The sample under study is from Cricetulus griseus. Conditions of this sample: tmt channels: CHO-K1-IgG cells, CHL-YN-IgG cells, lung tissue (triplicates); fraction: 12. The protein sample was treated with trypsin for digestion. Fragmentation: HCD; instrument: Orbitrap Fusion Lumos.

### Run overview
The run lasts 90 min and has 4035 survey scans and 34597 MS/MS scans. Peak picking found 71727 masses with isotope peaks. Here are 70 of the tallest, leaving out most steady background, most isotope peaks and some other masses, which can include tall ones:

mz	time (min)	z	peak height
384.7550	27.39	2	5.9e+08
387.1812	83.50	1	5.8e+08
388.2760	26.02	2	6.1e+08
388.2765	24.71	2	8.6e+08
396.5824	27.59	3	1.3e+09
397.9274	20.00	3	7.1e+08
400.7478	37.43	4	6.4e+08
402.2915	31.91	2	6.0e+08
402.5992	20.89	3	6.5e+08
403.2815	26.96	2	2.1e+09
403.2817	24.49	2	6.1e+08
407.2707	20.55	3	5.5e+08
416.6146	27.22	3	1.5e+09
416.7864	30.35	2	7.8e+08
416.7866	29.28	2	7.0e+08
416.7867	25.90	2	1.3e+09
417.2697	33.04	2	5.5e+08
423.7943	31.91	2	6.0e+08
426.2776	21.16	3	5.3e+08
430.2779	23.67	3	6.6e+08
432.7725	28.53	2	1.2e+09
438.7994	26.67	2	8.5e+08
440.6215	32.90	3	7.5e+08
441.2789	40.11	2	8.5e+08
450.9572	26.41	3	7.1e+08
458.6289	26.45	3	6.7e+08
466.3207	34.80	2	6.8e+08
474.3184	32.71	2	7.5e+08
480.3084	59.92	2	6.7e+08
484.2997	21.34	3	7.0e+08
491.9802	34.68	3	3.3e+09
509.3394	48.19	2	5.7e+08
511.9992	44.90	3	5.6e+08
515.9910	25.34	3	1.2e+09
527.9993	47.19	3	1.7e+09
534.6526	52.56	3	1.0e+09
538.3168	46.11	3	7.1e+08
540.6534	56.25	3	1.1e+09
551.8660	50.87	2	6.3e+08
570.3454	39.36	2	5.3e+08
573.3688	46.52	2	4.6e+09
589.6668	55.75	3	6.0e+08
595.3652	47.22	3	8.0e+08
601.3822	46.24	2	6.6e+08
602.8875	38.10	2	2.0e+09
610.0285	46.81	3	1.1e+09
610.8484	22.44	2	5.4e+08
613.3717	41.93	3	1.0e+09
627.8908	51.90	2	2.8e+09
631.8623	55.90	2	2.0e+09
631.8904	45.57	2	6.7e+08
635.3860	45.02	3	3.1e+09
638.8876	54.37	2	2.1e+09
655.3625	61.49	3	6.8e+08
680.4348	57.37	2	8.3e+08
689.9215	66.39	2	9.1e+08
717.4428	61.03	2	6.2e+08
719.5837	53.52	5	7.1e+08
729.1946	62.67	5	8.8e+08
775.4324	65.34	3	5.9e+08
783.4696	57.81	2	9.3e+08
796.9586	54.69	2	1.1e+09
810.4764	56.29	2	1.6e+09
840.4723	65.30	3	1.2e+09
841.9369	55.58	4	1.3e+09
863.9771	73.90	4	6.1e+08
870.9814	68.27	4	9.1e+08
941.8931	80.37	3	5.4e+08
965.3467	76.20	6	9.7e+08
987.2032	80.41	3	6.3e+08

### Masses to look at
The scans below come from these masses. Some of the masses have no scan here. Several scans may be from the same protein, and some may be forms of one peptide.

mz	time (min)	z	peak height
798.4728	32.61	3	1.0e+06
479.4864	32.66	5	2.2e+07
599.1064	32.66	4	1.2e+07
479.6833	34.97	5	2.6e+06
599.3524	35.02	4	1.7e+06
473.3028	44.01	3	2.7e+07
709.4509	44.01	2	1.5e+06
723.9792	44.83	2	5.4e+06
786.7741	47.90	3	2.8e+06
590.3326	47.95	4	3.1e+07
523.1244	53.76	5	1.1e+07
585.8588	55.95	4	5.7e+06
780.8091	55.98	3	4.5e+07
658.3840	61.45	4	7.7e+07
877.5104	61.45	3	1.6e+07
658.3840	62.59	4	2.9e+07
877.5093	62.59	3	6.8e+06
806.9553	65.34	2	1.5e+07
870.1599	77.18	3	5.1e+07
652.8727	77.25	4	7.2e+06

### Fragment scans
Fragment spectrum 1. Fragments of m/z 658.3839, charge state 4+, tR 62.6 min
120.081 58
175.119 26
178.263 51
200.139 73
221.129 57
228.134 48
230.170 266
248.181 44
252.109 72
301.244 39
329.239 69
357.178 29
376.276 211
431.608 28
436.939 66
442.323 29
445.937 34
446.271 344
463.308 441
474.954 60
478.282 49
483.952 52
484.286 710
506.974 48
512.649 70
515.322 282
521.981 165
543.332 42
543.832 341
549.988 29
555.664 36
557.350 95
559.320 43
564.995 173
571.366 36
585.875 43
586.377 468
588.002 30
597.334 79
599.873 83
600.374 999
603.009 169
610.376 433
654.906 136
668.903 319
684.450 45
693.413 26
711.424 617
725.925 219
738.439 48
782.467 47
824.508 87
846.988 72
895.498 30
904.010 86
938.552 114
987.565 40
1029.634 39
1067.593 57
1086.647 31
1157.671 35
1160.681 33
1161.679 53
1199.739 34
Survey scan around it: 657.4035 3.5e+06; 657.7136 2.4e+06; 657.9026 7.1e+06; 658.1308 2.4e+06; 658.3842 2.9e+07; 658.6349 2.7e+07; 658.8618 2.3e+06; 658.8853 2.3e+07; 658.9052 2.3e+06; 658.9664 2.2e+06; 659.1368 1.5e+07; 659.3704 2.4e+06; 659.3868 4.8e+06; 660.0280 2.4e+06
Best match: [TMT6plex]-VIDK[TMT6plex]N[Deamidated]GIHNLENITFSK[TMT6plex]
How sure: confident
From: Proteasome subunit beta (Psmb2, G3H9V0)
Fragment matches:
120.08	F immonium
200.14	int(NL-CO)
228.13	int(NL)
230.17	tag ion
252.11	int(HN)
301.24	a_1
329.24	b_1
357.18	int(NLE)
376.28	y_1
442.32	b_2
446.27	b_8+++
463.31	y_2
484.29	b_9+++
515.32	b_5++
521.98	b_10+++
543.83	b_6++
557.35	b_3
565.00	b_11+++
586.38	int(IDK[TMT6plex])
600.37	b_7++
603.01	b_12+++
610.38	y_3
668.90	b_8++
693.41	y_4-H2O
711.42	y_4
725.93	b_9++
782.47	b_10++
824.51	y_5
846.99	b_11++
895.50	b_12-NH3++
904.01	b_12++
938.55	y_6
1029.63	b_5
1067.59	y_7
1086.65	b_6
1199.74	b_7

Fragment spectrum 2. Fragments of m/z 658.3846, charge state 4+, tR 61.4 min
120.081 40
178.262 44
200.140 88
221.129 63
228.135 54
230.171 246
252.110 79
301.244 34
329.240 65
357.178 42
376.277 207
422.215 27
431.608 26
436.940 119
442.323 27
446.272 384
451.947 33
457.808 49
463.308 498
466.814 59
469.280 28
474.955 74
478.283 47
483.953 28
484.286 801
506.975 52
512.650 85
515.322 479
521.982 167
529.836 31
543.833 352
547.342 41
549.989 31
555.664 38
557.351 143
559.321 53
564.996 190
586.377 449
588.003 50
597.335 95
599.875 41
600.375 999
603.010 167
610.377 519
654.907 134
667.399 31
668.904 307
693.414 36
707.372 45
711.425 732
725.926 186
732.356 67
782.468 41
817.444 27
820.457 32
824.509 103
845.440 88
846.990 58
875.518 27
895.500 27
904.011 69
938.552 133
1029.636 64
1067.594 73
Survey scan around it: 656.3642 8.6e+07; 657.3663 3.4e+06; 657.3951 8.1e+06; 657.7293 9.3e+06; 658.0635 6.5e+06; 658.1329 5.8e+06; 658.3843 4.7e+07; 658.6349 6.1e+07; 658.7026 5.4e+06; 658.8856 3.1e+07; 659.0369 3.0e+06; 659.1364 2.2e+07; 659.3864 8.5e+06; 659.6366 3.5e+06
Same precursor as scan 1. Shared peaks include scan 1's b_12+++, y_1, y_2, y_3, y_4, y_5, y_6 and y_7.
Best match: [TMT6plex]-VIDK[TMT6plex]N[Deamidated]GIHNLENITFSK[TMT6plex]
How sure: confident
From: Proteasome subunit beta (Psmb2, G3H9V0)
Fragment matches:
120.08	F immonium
200.14	int(NL-CO)
228.14	int(NL)
230.17	tag ion
252.11	int(HN)
301.24	a_1
329.24	b_1
357.18	int(NLE)
376.28	y_1
422.22	int(GIHN)
442.32	b_2
446.27	b_8+++
457.81	b_4++
463.31	y_2
484.29	b_9+++
515.32	b_5++
521.98	b_10+++
543.83	b_6++
557.35	b_3
565.00	b_11+++
586.38	int(IDK[TMT6plex])
600.38	b_7++
603.01	b_12+++
610.38	y_3
668.90	b_8++
693.41	y_4-H2O
711.43	y_4
725.93	b_9++
782.47	b_10++
824.51	y_5
846.99	b_11++
895.50	b_12-NH3++
904.01	b_12++
938.55	y_6
1029.64	b_5
1067.59	y_7

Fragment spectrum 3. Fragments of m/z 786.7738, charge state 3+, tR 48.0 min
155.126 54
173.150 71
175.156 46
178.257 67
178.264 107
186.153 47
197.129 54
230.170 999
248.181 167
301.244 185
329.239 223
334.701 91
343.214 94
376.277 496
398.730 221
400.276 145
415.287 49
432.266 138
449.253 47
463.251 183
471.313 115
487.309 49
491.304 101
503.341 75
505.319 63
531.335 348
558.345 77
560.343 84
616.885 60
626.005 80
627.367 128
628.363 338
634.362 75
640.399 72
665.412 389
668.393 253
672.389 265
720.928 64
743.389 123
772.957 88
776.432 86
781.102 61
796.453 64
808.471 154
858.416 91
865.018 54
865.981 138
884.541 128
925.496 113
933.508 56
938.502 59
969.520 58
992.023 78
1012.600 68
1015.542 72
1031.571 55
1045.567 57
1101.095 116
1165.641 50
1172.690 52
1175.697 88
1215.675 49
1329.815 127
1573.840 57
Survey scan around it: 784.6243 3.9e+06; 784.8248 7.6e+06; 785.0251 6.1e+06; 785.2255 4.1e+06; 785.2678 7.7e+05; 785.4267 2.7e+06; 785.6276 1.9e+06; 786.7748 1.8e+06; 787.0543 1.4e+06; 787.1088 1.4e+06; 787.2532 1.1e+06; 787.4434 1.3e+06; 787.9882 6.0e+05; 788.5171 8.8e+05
Best match: [TMT6plex]-VAASNIVQMK[TMT6plex]DDHDK[TMT6plex]
How sure: confident
From: Proteasome subunit beta (Psmb2, G3H9V0)
Fragment matches:
230.17	tag ion
301.24	a_1
329.24	b_1
376.28	y_1
400.28	b_2
471.31	b_3
491.30	y_2
558.35	b_4
628.36	y_3
672.39	b_5
743.39	y_4
781.10	p-NH3+++
808.47	b_11++
858.42	y_5
865.98	b_12++
884.54	b_7
992.02	b_14++
1012.60	b_8
1015.54	y_14++
1215.68	y_6
1573.84	y_9
Likely interfering peptide: [TMT6plex]-TTVHQEPDGK[TMT6plex]PASSPVILASQPIQK[TMT6plex]EEK[TMT6plex] (5+), giving b_2 432.27, y_2 505.32, b_3 531.34, y_3 634.36, b_4 668.39, b_5 796.45, b_6 925.50, y_7 1329.82

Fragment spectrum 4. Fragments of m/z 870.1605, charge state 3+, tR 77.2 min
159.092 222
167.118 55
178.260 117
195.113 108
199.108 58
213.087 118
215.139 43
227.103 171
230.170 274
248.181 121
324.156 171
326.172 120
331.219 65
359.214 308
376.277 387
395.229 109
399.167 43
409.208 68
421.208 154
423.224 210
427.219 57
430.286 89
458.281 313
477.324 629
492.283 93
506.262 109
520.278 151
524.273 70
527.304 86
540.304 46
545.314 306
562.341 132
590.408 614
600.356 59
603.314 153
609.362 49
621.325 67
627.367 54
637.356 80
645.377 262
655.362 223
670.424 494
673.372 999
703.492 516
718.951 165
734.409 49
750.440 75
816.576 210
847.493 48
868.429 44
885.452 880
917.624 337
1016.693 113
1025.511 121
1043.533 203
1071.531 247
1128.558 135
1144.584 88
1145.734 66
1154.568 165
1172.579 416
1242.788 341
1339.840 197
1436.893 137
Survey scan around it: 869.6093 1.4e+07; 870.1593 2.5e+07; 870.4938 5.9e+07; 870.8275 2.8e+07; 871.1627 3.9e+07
Best match: [TMT6plex]-EVSQPDWTPPPEVTLLLTK[TMT6plex]
How sure: confident
From: Protein disulfide-isomerase (H671_8g19557, A0A061HWS2)
Fragment matches:
159.09	W immonium
167.12	int(PP-CO)
195.11	int(PP)
199.11	int(TP)
213.09	int(PD)
215.14	int(TL)
227.10	int(PE)
230.17	tag ion
324.16	int(PPE)
326.17	int(PEV)
331.22	a_1
359.21	b_1
376.28	y_1
399.17	int(PDW)
421.21	int(PPPE)
423.22	int(PPEV)
427.22	int(PEVT)
430.29	a_2
458.28	b_2
477.32	y_2
520.28	int(PPPEV)
524.27	int(PPEVT)
527.30	b_3-H2O
540.30	int(PEVTL)
545.31	b_3
590.41	y_3
621.33	int(PPPEVT)
637.36	int(PPEVTL)
645.38	a_4
655.36	b_4-H2O
670.42	y_10++
673.37	b_4
703.49	y_4
718.95	y_11++
816.58	y_5
868.43	b_6-NH3
885.45	b_6
917.62	y_6
1016.69	y_7
1043.53	a_7
1071.53	b_7
1144.58	a_8
1145.73	y_8
1154.57	b_8-H2O
1172.58	b_8
1242.79	y_9
1339.84	y_10
1436.89	y_11

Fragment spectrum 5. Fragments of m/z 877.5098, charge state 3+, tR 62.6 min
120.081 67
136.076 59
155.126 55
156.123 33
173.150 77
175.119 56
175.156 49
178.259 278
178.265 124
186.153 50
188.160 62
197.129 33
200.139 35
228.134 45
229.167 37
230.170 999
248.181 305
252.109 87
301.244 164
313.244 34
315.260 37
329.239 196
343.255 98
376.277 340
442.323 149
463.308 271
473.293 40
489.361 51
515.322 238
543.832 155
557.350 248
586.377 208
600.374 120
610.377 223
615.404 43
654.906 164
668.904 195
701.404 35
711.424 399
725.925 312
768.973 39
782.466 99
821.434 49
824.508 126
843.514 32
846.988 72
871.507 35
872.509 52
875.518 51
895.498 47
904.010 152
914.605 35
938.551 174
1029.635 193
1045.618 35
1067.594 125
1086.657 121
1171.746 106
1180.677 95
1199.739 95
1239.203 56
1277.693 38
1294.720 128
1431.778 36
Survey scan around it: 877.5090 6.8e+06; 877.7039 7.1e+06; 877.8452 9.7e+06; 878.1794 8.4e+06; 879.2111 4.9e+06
The same neutral mass as scan 1, at another charge and at about the same time. The peaks in common include that scan's b_12++, y_1, y_2, y_3, y_4, y_5, y_6 and y_7.
Best match: [TMT6plex]-VIDK[TMT6plex]N[Deamidated]GIHNLENITFSK[TMT6plex]
How sure: confident
From: Proteasome subunit beta (Psmb2, G3H9V0)
Fragment matches:
120.08	F immonium
200.14	int(NL-CO)
228.13	int(NL)
230.17	tag ion
252.11	int(HN)
301.24	a_1
329.24	b_1
376.28	y_1
442.32	b_2
463.31	y_2
473.29	int(DK[TMT6plex])
515.32	b_5++
543.83	b_6++
557.35	b_3
586.38	int(IDK[TMT6plex])
600.37	b_7++
610.38	y_3
668.90	b_8++
701.40	int(IDK[TMT6plex]N[Deamidated])
711.42	y_4
725.93	b_9++
782.47	b_10++
824.51	y_5
846.99	b_11++
871.51	p-H2O+++
895.50	b_12-NH3++
904.01	b_12++
914.61	b_4
938.55	y_6
1029.64	b_5
1067.59	y_7
1086.66	b_6
1171.75	a_7
1180.68	y_8
1199.74	b_7
1277.69	y_9-NH3
1294.72	y_9
1431.78	y_10

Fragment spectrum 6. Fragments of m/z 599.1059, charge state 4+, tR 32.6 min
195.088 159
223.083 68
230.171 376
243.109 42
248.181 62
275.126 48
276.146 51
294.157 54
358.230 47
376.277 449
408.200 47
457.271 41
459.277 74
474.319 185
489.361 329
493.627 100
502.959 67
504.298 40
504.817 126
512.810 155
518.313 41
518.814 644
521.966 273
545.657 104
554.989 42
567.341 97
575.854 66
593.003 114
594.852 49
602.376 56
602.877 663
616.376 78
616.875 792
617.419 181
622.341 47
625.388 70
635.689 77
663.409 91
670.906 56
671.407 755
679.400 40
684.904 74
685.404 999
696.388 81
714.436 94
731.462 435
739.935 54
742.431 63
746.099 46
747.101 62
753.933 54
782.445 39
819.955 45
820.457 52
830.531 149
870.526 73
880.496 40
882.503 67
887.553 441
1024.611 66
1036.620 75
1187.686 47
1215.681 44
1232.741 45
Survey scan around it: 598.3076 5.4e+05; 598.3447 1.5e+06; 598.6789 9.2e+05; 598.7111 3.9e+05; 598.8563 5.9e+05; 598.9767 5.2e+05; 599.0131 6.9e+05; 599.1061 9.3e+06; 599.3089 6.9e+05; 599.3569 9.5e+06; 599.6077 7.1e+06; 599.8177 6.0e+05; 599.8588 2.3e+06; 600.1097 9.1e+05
Best match: [TMT6plex]-GATYGK[TMT6plex]PVHHGVNQLK[TMT6plex]
How sure: confident
From: Ribosomal protein L15 (Rpl15, G3H1F4)
Fragment matches:
195.09	int(HG)
230.17	tag ion
243.11	int(NQ)
275.13	int(HH)
294.16	int(HGV)
358.23	b_2
376.28	y_1
408.20	int(HGVN)
457.27	b_9+++
459.28	b_3
489.36	y_2
502.96	b_10+++
504.30	y_7-NH3++
512.81	y_7++
518.81	b_6++
521.97	b_11+++
554.99	b_12+++
567.34	b_7++
593.00	b_13+++
594.85	p-NH3++++
616.88	b_8++
617.42	y_3
622.34	b_4
635.69	b_14+++
679.40	y_10++
685.40	b_9++
714.44	y_4-NH3
731.46	y_4
753.93	b_10++
782.45	b_11++
830.53	y_5
870.53	y_6-NH3
880.50	b_13-NH3++
887.55	y_6
1024.61	y_7
1036.62	b_6
1232.74	b_8

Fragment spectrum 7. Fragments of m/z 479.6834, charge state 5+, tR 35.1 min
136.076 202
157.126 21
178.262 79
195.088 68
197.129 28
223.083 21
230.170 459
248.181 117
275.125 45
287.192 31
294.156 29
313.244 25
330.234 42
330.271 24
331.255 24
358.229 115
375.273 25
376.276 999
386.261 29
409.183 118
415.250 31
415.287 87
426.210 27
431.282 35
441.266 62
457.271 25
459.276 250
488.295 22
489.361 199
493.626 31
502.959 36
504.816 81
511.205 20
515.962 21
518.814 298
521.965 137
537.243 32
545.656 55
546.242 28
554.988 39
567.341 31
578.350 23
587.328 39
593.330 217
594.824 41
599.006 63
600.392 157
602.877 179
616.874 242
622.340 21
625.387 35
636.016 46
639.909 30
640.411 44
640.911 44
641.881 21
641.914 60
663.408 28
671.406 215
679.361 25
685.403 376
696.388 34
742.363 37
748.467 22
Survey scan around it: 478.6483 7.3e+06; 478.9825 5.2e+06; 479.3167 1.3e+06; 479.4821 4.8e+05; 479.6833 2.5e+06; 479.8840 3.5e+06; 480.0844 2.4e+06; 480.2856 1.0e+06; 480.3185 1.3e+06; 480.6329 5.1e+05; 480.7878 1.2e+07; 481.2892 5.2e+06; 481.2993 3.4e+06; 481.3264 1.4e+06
Compared with scan 6, the neutral mass is about 0.99 Da heavier. Shared peaks include scan 6's b_8++, b_9++, b_9+++, b_10+++, b_11+++, b_12+++, y_1 and y_2. Shifted by that mass, divided by the ion's charge: scan 6's b_13+++ to 593.33, b_14+++ to 636.02.
Best match: [TMT6plex]-GATYGK[TMT6plex]PVHHGVN[Deamidated]QLK[TMT6plex]
How sure: fairly confident
From: Ribosomal protein L15 (Rpl15, G3H1F4)
Fragment matches:
136.08	Y immonium
195.09	int(HG)
197.13	int(PV)
230.17	tag ion
275.13	int(HH)
287.19	b_1
294.16	int(HGV)
330.23	a_2
358.23	b_2
376.28	y_1
409.18	int(HGVN[Deamidated])
415.29	int(GK[TMT6plex])
431.28	a_3
441.27	b_3-H2O
457.27	b_9+++
459.28	b_3
489.36	y_2
502.96	b_10+++
518.81	b_6++
521.97	b_11+++
554.99	b_12+++
567.34	b_7++
578.35	int(YGK[TMT6plex])
593.33	b_13+++
600.39	y_3-NH3
616.87	b_8++
622.34	b_4
636.02	b_14+++
679.36	b_5
685.40	b_9++

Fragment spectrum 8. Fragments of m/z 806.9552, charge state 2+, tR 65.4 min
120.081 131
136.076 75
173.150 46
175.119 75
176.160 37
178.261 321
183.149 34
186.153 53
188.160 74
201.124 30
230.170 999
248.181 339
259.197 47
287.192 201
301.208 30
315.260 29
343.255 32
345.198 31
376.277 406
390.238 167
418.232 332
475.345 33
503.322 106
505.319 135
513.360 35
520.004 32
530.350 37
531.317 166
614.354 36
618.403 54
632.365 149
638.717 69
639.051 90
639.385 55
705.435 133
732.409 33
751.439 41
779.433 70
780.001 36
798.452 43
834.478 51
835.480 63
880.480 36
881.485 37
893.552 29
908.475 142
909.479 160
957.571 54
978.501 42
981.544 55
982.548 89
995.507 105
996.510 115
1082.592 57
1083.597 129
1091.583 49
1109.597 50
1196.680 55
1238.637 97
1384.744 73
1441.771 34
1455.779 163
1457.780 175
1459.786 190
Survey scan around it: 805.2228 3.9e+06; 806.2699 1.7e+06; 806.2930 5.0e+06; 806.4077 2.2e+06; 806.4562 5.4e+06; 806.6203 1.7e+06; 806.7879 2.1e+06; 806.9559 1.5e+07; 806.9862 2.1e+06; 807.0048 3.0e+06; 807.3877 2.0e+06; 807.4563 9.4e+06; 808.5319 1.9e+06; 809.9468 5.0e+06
Best match: [TMT6plex]-GMITFESLEK[TMT6plex]
How sure: confident
From: Putative transmembrane protein C9orf46 like protein (H671_3g11317, A0A061IAA8)
Fragment matches:
120.08	F immonium
230.17	tag ion
259.20	a_1
287.19	b_1
376.28	y_1
390.24	a_2
418.23	b_2
503.32	a_3
505.32	y_2
531.32	b_3
614.35	b_4-H2O
618.40	y_3
632.37	b_4
705.44	y_4
751.44	a_5
779.43	b_5
834.48	y_5
880.48	a_6
881.49	a_6 M+1
908.48	b_6
909.48	b_6 M+1
981.54	y_6
995.51	b_7
996.51	b_7 M+1
1082.59	y_7

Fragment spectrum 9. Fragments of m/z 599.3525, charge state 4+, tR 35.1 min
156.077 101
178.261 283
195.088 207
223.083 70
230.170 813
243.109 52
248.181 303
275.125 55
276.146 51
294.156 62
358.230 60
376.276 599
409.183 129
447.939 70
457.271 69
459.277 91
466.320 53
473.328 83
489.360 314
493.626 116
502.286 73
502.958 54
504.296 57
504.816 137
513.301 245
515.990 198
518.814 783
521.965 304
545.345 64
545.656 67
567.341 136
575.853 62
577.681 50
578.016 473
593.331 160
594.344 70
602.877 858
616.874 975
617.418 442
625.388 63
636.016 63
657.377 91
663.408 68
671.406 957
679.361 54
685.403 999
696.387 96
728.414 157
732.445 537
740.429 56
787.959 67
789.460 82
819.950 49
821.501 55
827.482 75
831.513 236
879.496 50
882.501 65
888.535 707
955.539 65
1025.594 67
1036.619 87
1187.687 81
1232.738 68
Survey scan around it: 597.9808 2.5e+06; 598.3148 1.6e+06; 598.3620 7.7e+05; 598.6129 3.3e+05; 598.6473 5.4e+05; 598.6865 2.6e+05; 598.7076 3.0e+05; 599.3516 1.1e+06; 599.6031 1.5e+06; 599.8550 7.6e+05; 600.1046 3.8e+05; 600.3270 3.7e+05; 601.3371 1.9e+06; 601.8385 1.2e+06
The same neutral mass as scan 7, in a different charge state and at about the same time. Shared peaks include scan 7's b_9++, b_9+++, b_10+++, b_11+++, b_13+++, b_14+++, y_1 and y_2.
Best match: [TMT6plex]-GATYGK[TMT6plex]PVHHGVN[Deamidated]QLK[TMT6plex]
How sure: confident
From: Ribosomal protein L15 (Rpl15, G3H1F4)
Fragment matches:
195.09	int(HG)
230.17	tag ion
275.13	int(HH)
294.16	int(HGV)
358.23	b_2
376.28	y_1
409.18	int(HGVN[Deamidated])
457.27	b_9+++
459.28	b_3
489.36	y_2
502.96	b_10+++
513.30	y_7++
518.81	b_6++
521.97	b_11+++
567.34	b_7++
593.33	b_13+++
616.87	b_8++
617.42	y_3
636.02	b_14+++
679.36	b_5
685.40	b_9++
732.45	y_4
831.51	y_5
888.54	y_6
1025.59	y_7
1036.62	b_6
1232.74	b_8

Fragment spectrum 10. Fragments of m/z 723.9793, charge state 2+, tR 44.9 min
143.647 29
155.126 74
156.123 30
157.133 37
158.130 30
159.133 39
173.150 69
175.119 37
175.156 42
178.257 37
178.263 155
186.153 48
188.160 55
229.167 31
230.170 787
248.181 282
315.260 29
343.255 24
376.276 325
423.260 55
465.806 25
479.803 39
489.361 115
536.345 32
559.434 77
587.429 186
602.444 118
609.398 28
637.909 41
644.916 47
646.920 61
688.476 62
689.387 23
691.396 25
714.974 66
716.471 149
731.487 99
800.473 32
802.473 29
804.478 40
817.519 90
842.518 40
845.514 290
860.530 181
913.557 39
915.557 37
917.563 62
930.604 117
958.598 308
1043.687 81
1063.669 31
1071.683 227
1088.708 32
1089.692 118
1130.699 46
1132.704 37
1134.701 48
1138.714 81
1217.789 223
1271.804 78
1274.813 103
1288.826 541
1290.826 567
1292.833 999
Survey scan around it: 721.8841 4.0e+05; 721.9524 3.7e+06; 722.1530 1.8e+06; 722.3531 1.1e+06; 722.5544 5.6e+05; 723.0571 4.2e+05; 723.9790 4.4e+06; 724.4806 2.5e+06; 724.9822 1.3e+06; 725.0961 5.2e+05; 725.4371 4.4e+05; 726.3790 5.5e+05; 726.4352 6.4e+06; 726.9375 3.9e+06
Best match: no reliable match

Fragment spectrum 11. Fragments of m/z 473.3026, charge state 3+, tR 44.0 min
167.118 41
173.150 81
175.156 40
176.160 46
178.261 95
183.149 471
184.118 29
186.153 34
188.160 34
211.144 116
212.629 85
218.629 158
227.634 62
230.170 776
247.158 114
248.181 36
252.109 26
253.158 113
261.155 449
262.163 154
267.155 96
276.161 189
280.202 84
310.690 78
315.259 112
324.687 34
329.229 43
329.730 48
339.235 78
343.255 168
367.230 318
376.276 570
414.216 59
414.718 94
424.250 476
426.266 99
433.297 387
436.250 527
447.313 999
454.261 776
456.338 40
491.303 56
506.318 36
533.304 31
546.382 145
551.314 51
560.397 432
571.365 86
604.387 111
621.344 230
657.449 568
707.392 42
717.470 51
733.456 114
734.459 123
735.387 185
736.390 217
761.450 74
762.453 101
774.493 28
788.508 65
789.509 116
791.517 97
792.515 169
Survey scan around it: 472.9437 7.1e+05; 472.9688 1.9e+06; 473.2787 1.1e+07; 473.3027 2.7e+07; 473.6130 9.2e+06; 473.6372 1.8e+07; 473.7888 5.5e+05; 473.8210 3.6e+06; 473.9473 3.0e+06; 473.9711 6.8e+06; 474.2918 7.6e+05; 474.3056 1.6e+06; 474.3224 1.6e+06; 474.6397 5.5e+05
Best match: [TMT6plex]-HSPPIPLAK[TMT6plex]
How sure: confident
From: Protein disulfide-isomerase (H671_8g19557, A0A061HWS2)
Fragment matches:
183.15	int(PI-CO)
184.12	b_1++
211.14	int(PI)
218.63	b_2-H2O++
227.63	b_2++
230.17	tag ion
267.16	b_3-H2O++
276.16	b_3++
324.69	b_4++
329.23	y_4++
339.24	a_1
367.23	b_1
376.28	y_1
426.27	a_2
436.25	b_2-H2O
447.31	y_2
454.26	b_2
533.30	b_3-H2O
551.31	b_3
560.40	y_3
657.45	y_4
733.46	a_5
761.45	b_5

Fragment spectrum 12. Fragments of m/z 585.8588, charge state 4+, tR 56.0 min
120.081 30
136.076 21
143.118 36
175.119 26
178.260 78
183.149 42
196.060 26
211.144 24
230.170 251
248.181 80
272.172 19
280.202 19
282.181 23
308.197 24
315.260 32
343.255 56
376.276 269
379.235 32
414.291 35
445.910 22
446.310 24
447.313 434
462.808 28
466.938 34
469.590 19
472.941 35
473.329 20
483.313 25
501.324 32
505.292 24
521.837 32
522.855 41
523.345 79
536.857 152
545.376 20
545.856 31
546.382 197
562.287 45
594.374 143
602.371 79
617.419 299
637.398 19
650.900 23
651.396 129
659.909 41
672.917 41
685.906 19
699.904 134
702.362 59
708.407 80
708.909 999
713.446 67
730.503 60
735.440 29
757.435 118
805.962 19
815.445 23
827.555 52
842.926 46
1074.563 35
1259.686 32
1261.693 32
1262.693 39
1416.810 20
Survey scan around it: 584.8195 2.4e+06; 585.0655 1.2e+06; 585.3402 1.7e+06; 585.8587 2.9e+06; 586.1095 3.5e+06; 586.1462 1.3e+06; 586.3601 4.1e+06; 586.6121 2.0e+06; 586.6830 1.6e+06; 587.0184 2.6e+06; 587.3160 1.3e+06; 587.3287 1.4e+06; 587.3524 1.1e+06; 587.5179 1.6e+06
Best match: [TMT6plex]-IASTLK[TMT6plex]DNDPPIAVAK[TMT6plex]
How sure: confident
From: Protein disulfide-isomerase (H671_8g19557, A0A061HWS2)
Fragment matches:
183.15	int(PI-CO)
211.14	int(PI)
230.17	tag ion
282.18	int(PIA)
308.20	int(PPI)
315.26	a_1
343.26	b_1
376.28	y_1
379.24	int(PPIA)
414.29	b_2
447.31	y_2
462.81	y_7++
473.33	a_3
483.31	b_3-H2O
501.32	b_3
536.86	b_6++
546.38	y_3
594.37	b_7++
602.37	b_4
617.42	y_4
651.40	b_8++
699.90	b_9-H2O++
702.36	int(K[TMT6plex]DND)
708.91	b_9++
730.50	y_5
757.44	b_10++
805.96	b_11++
827.56	y_6
1416.81	b_9

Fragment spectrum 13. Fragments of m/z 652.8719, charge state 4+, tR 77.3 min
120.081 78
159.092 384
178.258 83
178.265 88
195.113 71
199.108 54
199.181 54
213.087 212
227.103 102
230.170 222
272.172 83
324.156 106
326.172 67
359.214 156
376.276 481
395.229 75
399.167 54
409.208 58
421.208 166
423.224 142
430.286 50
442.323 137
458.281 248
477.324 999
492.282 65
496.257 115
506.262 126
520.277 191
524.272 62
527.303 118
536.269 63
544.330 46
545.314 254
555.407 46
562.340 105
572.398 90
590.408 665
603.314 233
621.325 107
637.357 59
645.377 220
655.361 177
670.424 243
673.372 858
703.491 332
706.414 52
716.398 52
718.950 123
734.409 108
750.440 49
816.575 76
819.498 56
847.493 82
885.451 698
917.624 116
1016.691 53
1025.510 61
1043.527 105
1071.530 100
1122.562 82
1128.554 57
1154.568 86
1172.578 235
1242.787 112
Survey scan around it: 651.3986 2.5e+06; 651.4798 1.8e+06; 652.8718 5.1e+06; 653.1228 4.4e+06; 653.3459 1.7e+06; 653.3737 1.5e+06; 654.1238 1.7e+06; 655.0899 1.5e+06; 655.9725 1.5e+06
The same neutral mass as scan 4, in a different charge state and at about the same time. The peaks in common include scan 4's y_3, y_4, y_5, y_6, y_7, y_9, y_10++ and y_11++.
Best match: [TMT6plex]-EVSQPDWTPPPEVTLLLTK[TMT6plex]
How sure: confident
From: Protein disulfide-isomerase (H671_8g19557, A0A061HWS2)
Fragment matches:
159.09	W immonium
195.11	int(PP)
199.11	int(TP)
213.09	int(PD)
227.10	int(PE)
230.17	tag ion
324.16	int(PPE)
326.17	int(PEV)
359.21	b_1
376.28	y_1
399.17	int(PDW)
421.21	int(PPPE)
423.22	int(PPEV)
430.29	a_2
458.28	b_2
477.32	y_2
520.28	int(PPPEV)
524.27	int(PPEVT)
527.30	b_3-H2O
545.31	b_3
572.40	y_3-H2O
590.41	y_3
621.33	int(PPPEVT)
637.36	int(PPEVTL)
645.38	a_4
655.36	b_4-H2O
670.42	y_10++
673.37	b_4
703.49	y_4
718.95	y_11++
816.58	y_5
885.45	b_6
917.62	y_6
1016.69	y_7
1071.53	b_7
1154.57	b_8-H2O
1172.58	b_8
1242.79	y_9

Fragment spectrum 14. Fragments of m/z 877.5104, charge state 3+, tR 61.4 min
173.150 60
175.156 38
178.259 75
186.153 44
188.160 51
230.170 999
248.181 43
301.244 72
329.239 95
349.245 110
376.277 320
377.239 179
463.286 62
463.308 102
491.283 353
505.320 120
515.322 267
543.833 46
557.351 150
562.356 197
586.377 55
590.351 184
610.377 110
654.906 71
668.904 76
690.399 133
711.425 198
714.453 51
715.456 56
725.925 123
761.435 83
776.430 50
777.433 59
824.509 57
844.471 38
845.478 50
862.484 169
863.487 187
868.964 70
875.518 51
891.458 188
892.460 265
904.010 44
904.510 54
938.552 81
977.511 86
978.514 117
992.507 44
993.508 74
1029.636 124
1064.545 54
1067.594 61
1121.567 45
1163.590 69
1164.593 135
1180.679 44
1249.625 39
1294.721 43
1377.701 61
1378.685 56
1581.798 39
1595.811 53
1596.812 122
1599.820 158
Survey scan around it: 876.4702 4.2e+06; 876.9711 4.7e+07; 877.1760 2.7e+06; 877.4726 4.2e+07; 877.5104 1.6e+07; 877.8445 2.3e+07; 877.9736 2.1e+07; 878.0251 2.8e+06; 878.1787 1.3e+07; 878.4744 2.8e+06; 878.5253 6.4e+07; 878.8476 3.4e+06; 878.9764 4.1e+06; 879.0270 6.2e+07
The same neutral mass as scan 2, at another charge and at about the same time. The peaks in common include scan 2's b_12++, y_1, y_2, y_3, y_4, y_5, y_6 and y_7.
Best match: [TMT6plex]-VIDK[TMT6plex]N[Deamidated]GIHNLENITFSK[TMT6plex]
How sure: confident
From: Proteasome subunit beta (Psmb2, G3H9V0)
Fragment matches:
230.17	tag ion
301.24	a_1
329.24	b_1
376.28	y_1
463.31	y_2
515.32	b_5++
543.83	b_6++
557.35	b_3
586.38	int(IDK[TMT6plex])
610.38	y_3
668.90	b_8++
711.43	y_4
725.93	b_9++
824.51	y_5
904.01	b_12++
904.51	b_12++ M+1
938.55	y_6
1029.64	b_5
1067.59	y_7
1180.68	y_8
1294.72	y_9

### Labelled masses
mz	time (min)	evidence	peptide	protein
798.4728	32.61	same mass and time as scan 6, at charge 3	[TMT6plex]-GATYGK[TMT6plex]PVHHGVNQLK[TMT6plex]	Rpl15
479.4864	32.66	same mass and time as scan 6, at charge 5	[TMT6plex]-GATYGK[TMT6plex]PVHHGVNQLK[TMT6plex]	Rpl15
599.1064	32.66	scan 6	[TMT6plex]-GATYGK[TMT6plex]PVHHGVNQLK[TMT6plex]	Rpl15
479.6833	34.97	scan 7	[TMT6plex]-GATYGK[TMT6plex]PVHHGVN[Deamidated]QLK[TMT6plex]	Rpl15
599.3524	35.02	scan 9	[TMT6plex]-GATYGK[TMT6plex]PVHHGVN[Deamidated]QLK[TMT6plex]	Rpl15
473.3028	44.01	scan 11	[TMT6plex]-HSPPIPLAK[TMT6plex]	Protein disulfide-isomerase (A0A061HWS2)
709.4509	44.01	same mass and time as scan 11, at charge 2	[TMT6plex]-HSPPIPLAK[TMT6plex]	Protein disulfide-isomerase (A0A061HWS2)
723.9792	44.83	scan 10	unassigned	-
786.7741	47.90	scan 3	[TMT6plex]-VAASNIVQMK[TMT6plex]DDHDK[TMT6plex]	Psmb2
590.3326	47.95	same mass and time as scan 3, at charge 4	[TMT6plex]-VAASNIVQMK[TMT6plex]DDHDK[TMT6plex]	Psmb2
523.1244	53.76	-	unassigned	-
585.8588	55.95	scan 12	[TMT6plex]-IASTLK[TMT6plex]DNDPPIAVAK[TMT6plex]	Protein disulfide-isomerase (A0A061HWS2)
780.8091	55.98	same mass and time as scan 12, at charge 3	[TMT6plex]-IASTLK[TMT6plex]DNDPPIAVAK[TMT6plex]	Protein disulfide-isomerase (A0A061HWS2)
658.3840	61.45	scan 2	[TMT6plex]-VIDK[TMT6plex]N[Deamidated]GIHNLENITFSK[TMT6plex]	Psmb2
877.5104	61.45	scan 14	[TMT6plex]-VIDK[TMT6plex]N[Deamidated]GIHNLENITFSK[TMT6plex]	Psmb2
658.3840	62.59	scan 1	[TMT6plex]-VIDK[TMT6plex]N[Deamidated]GIHNLENITFSK[TMT6plex]	Psmb2
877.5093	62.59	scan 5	[TMT6plex]-VIDK[TMT6plex]N[Deamidated]GIHNLENITFSK[TMT6plex]	Psmb2
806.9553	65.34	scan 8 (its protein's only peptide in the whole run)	[TMT6plex]-GMITFESLEK[TMT6plex]	Putative transmembrane protein C9orf46 like protein (A0A061IAA8) (rests on one peptide)
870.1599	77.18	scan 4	[TMT6plex]-EVSQPDWTPPPEVTLLLTK[TMT6plex]	Protein disulfide-isomerase (A0A061HWS2)
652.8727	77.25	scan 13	[TMT6plex]-EVSQPDWTPPPEVTLLLTK[TMT6plex]	Protein disulfide-isomerase (A0A061HWS2)

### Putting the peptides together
- Scans 1, 2, 3, 5 and 14: 2 peptides of Proteasome subunit beta (Psmb2, G3H9V0). These scans cover residues 20-34 and 182-198 of its 201 residues.
- Scans 4, 11, 12 and 13: 3 peptides of Protein disulfide-isomerase (H671_8g19557, A0A061HWS2). These scans cover residues 829-844, 891-909 and 951-959 of its 1370 residues.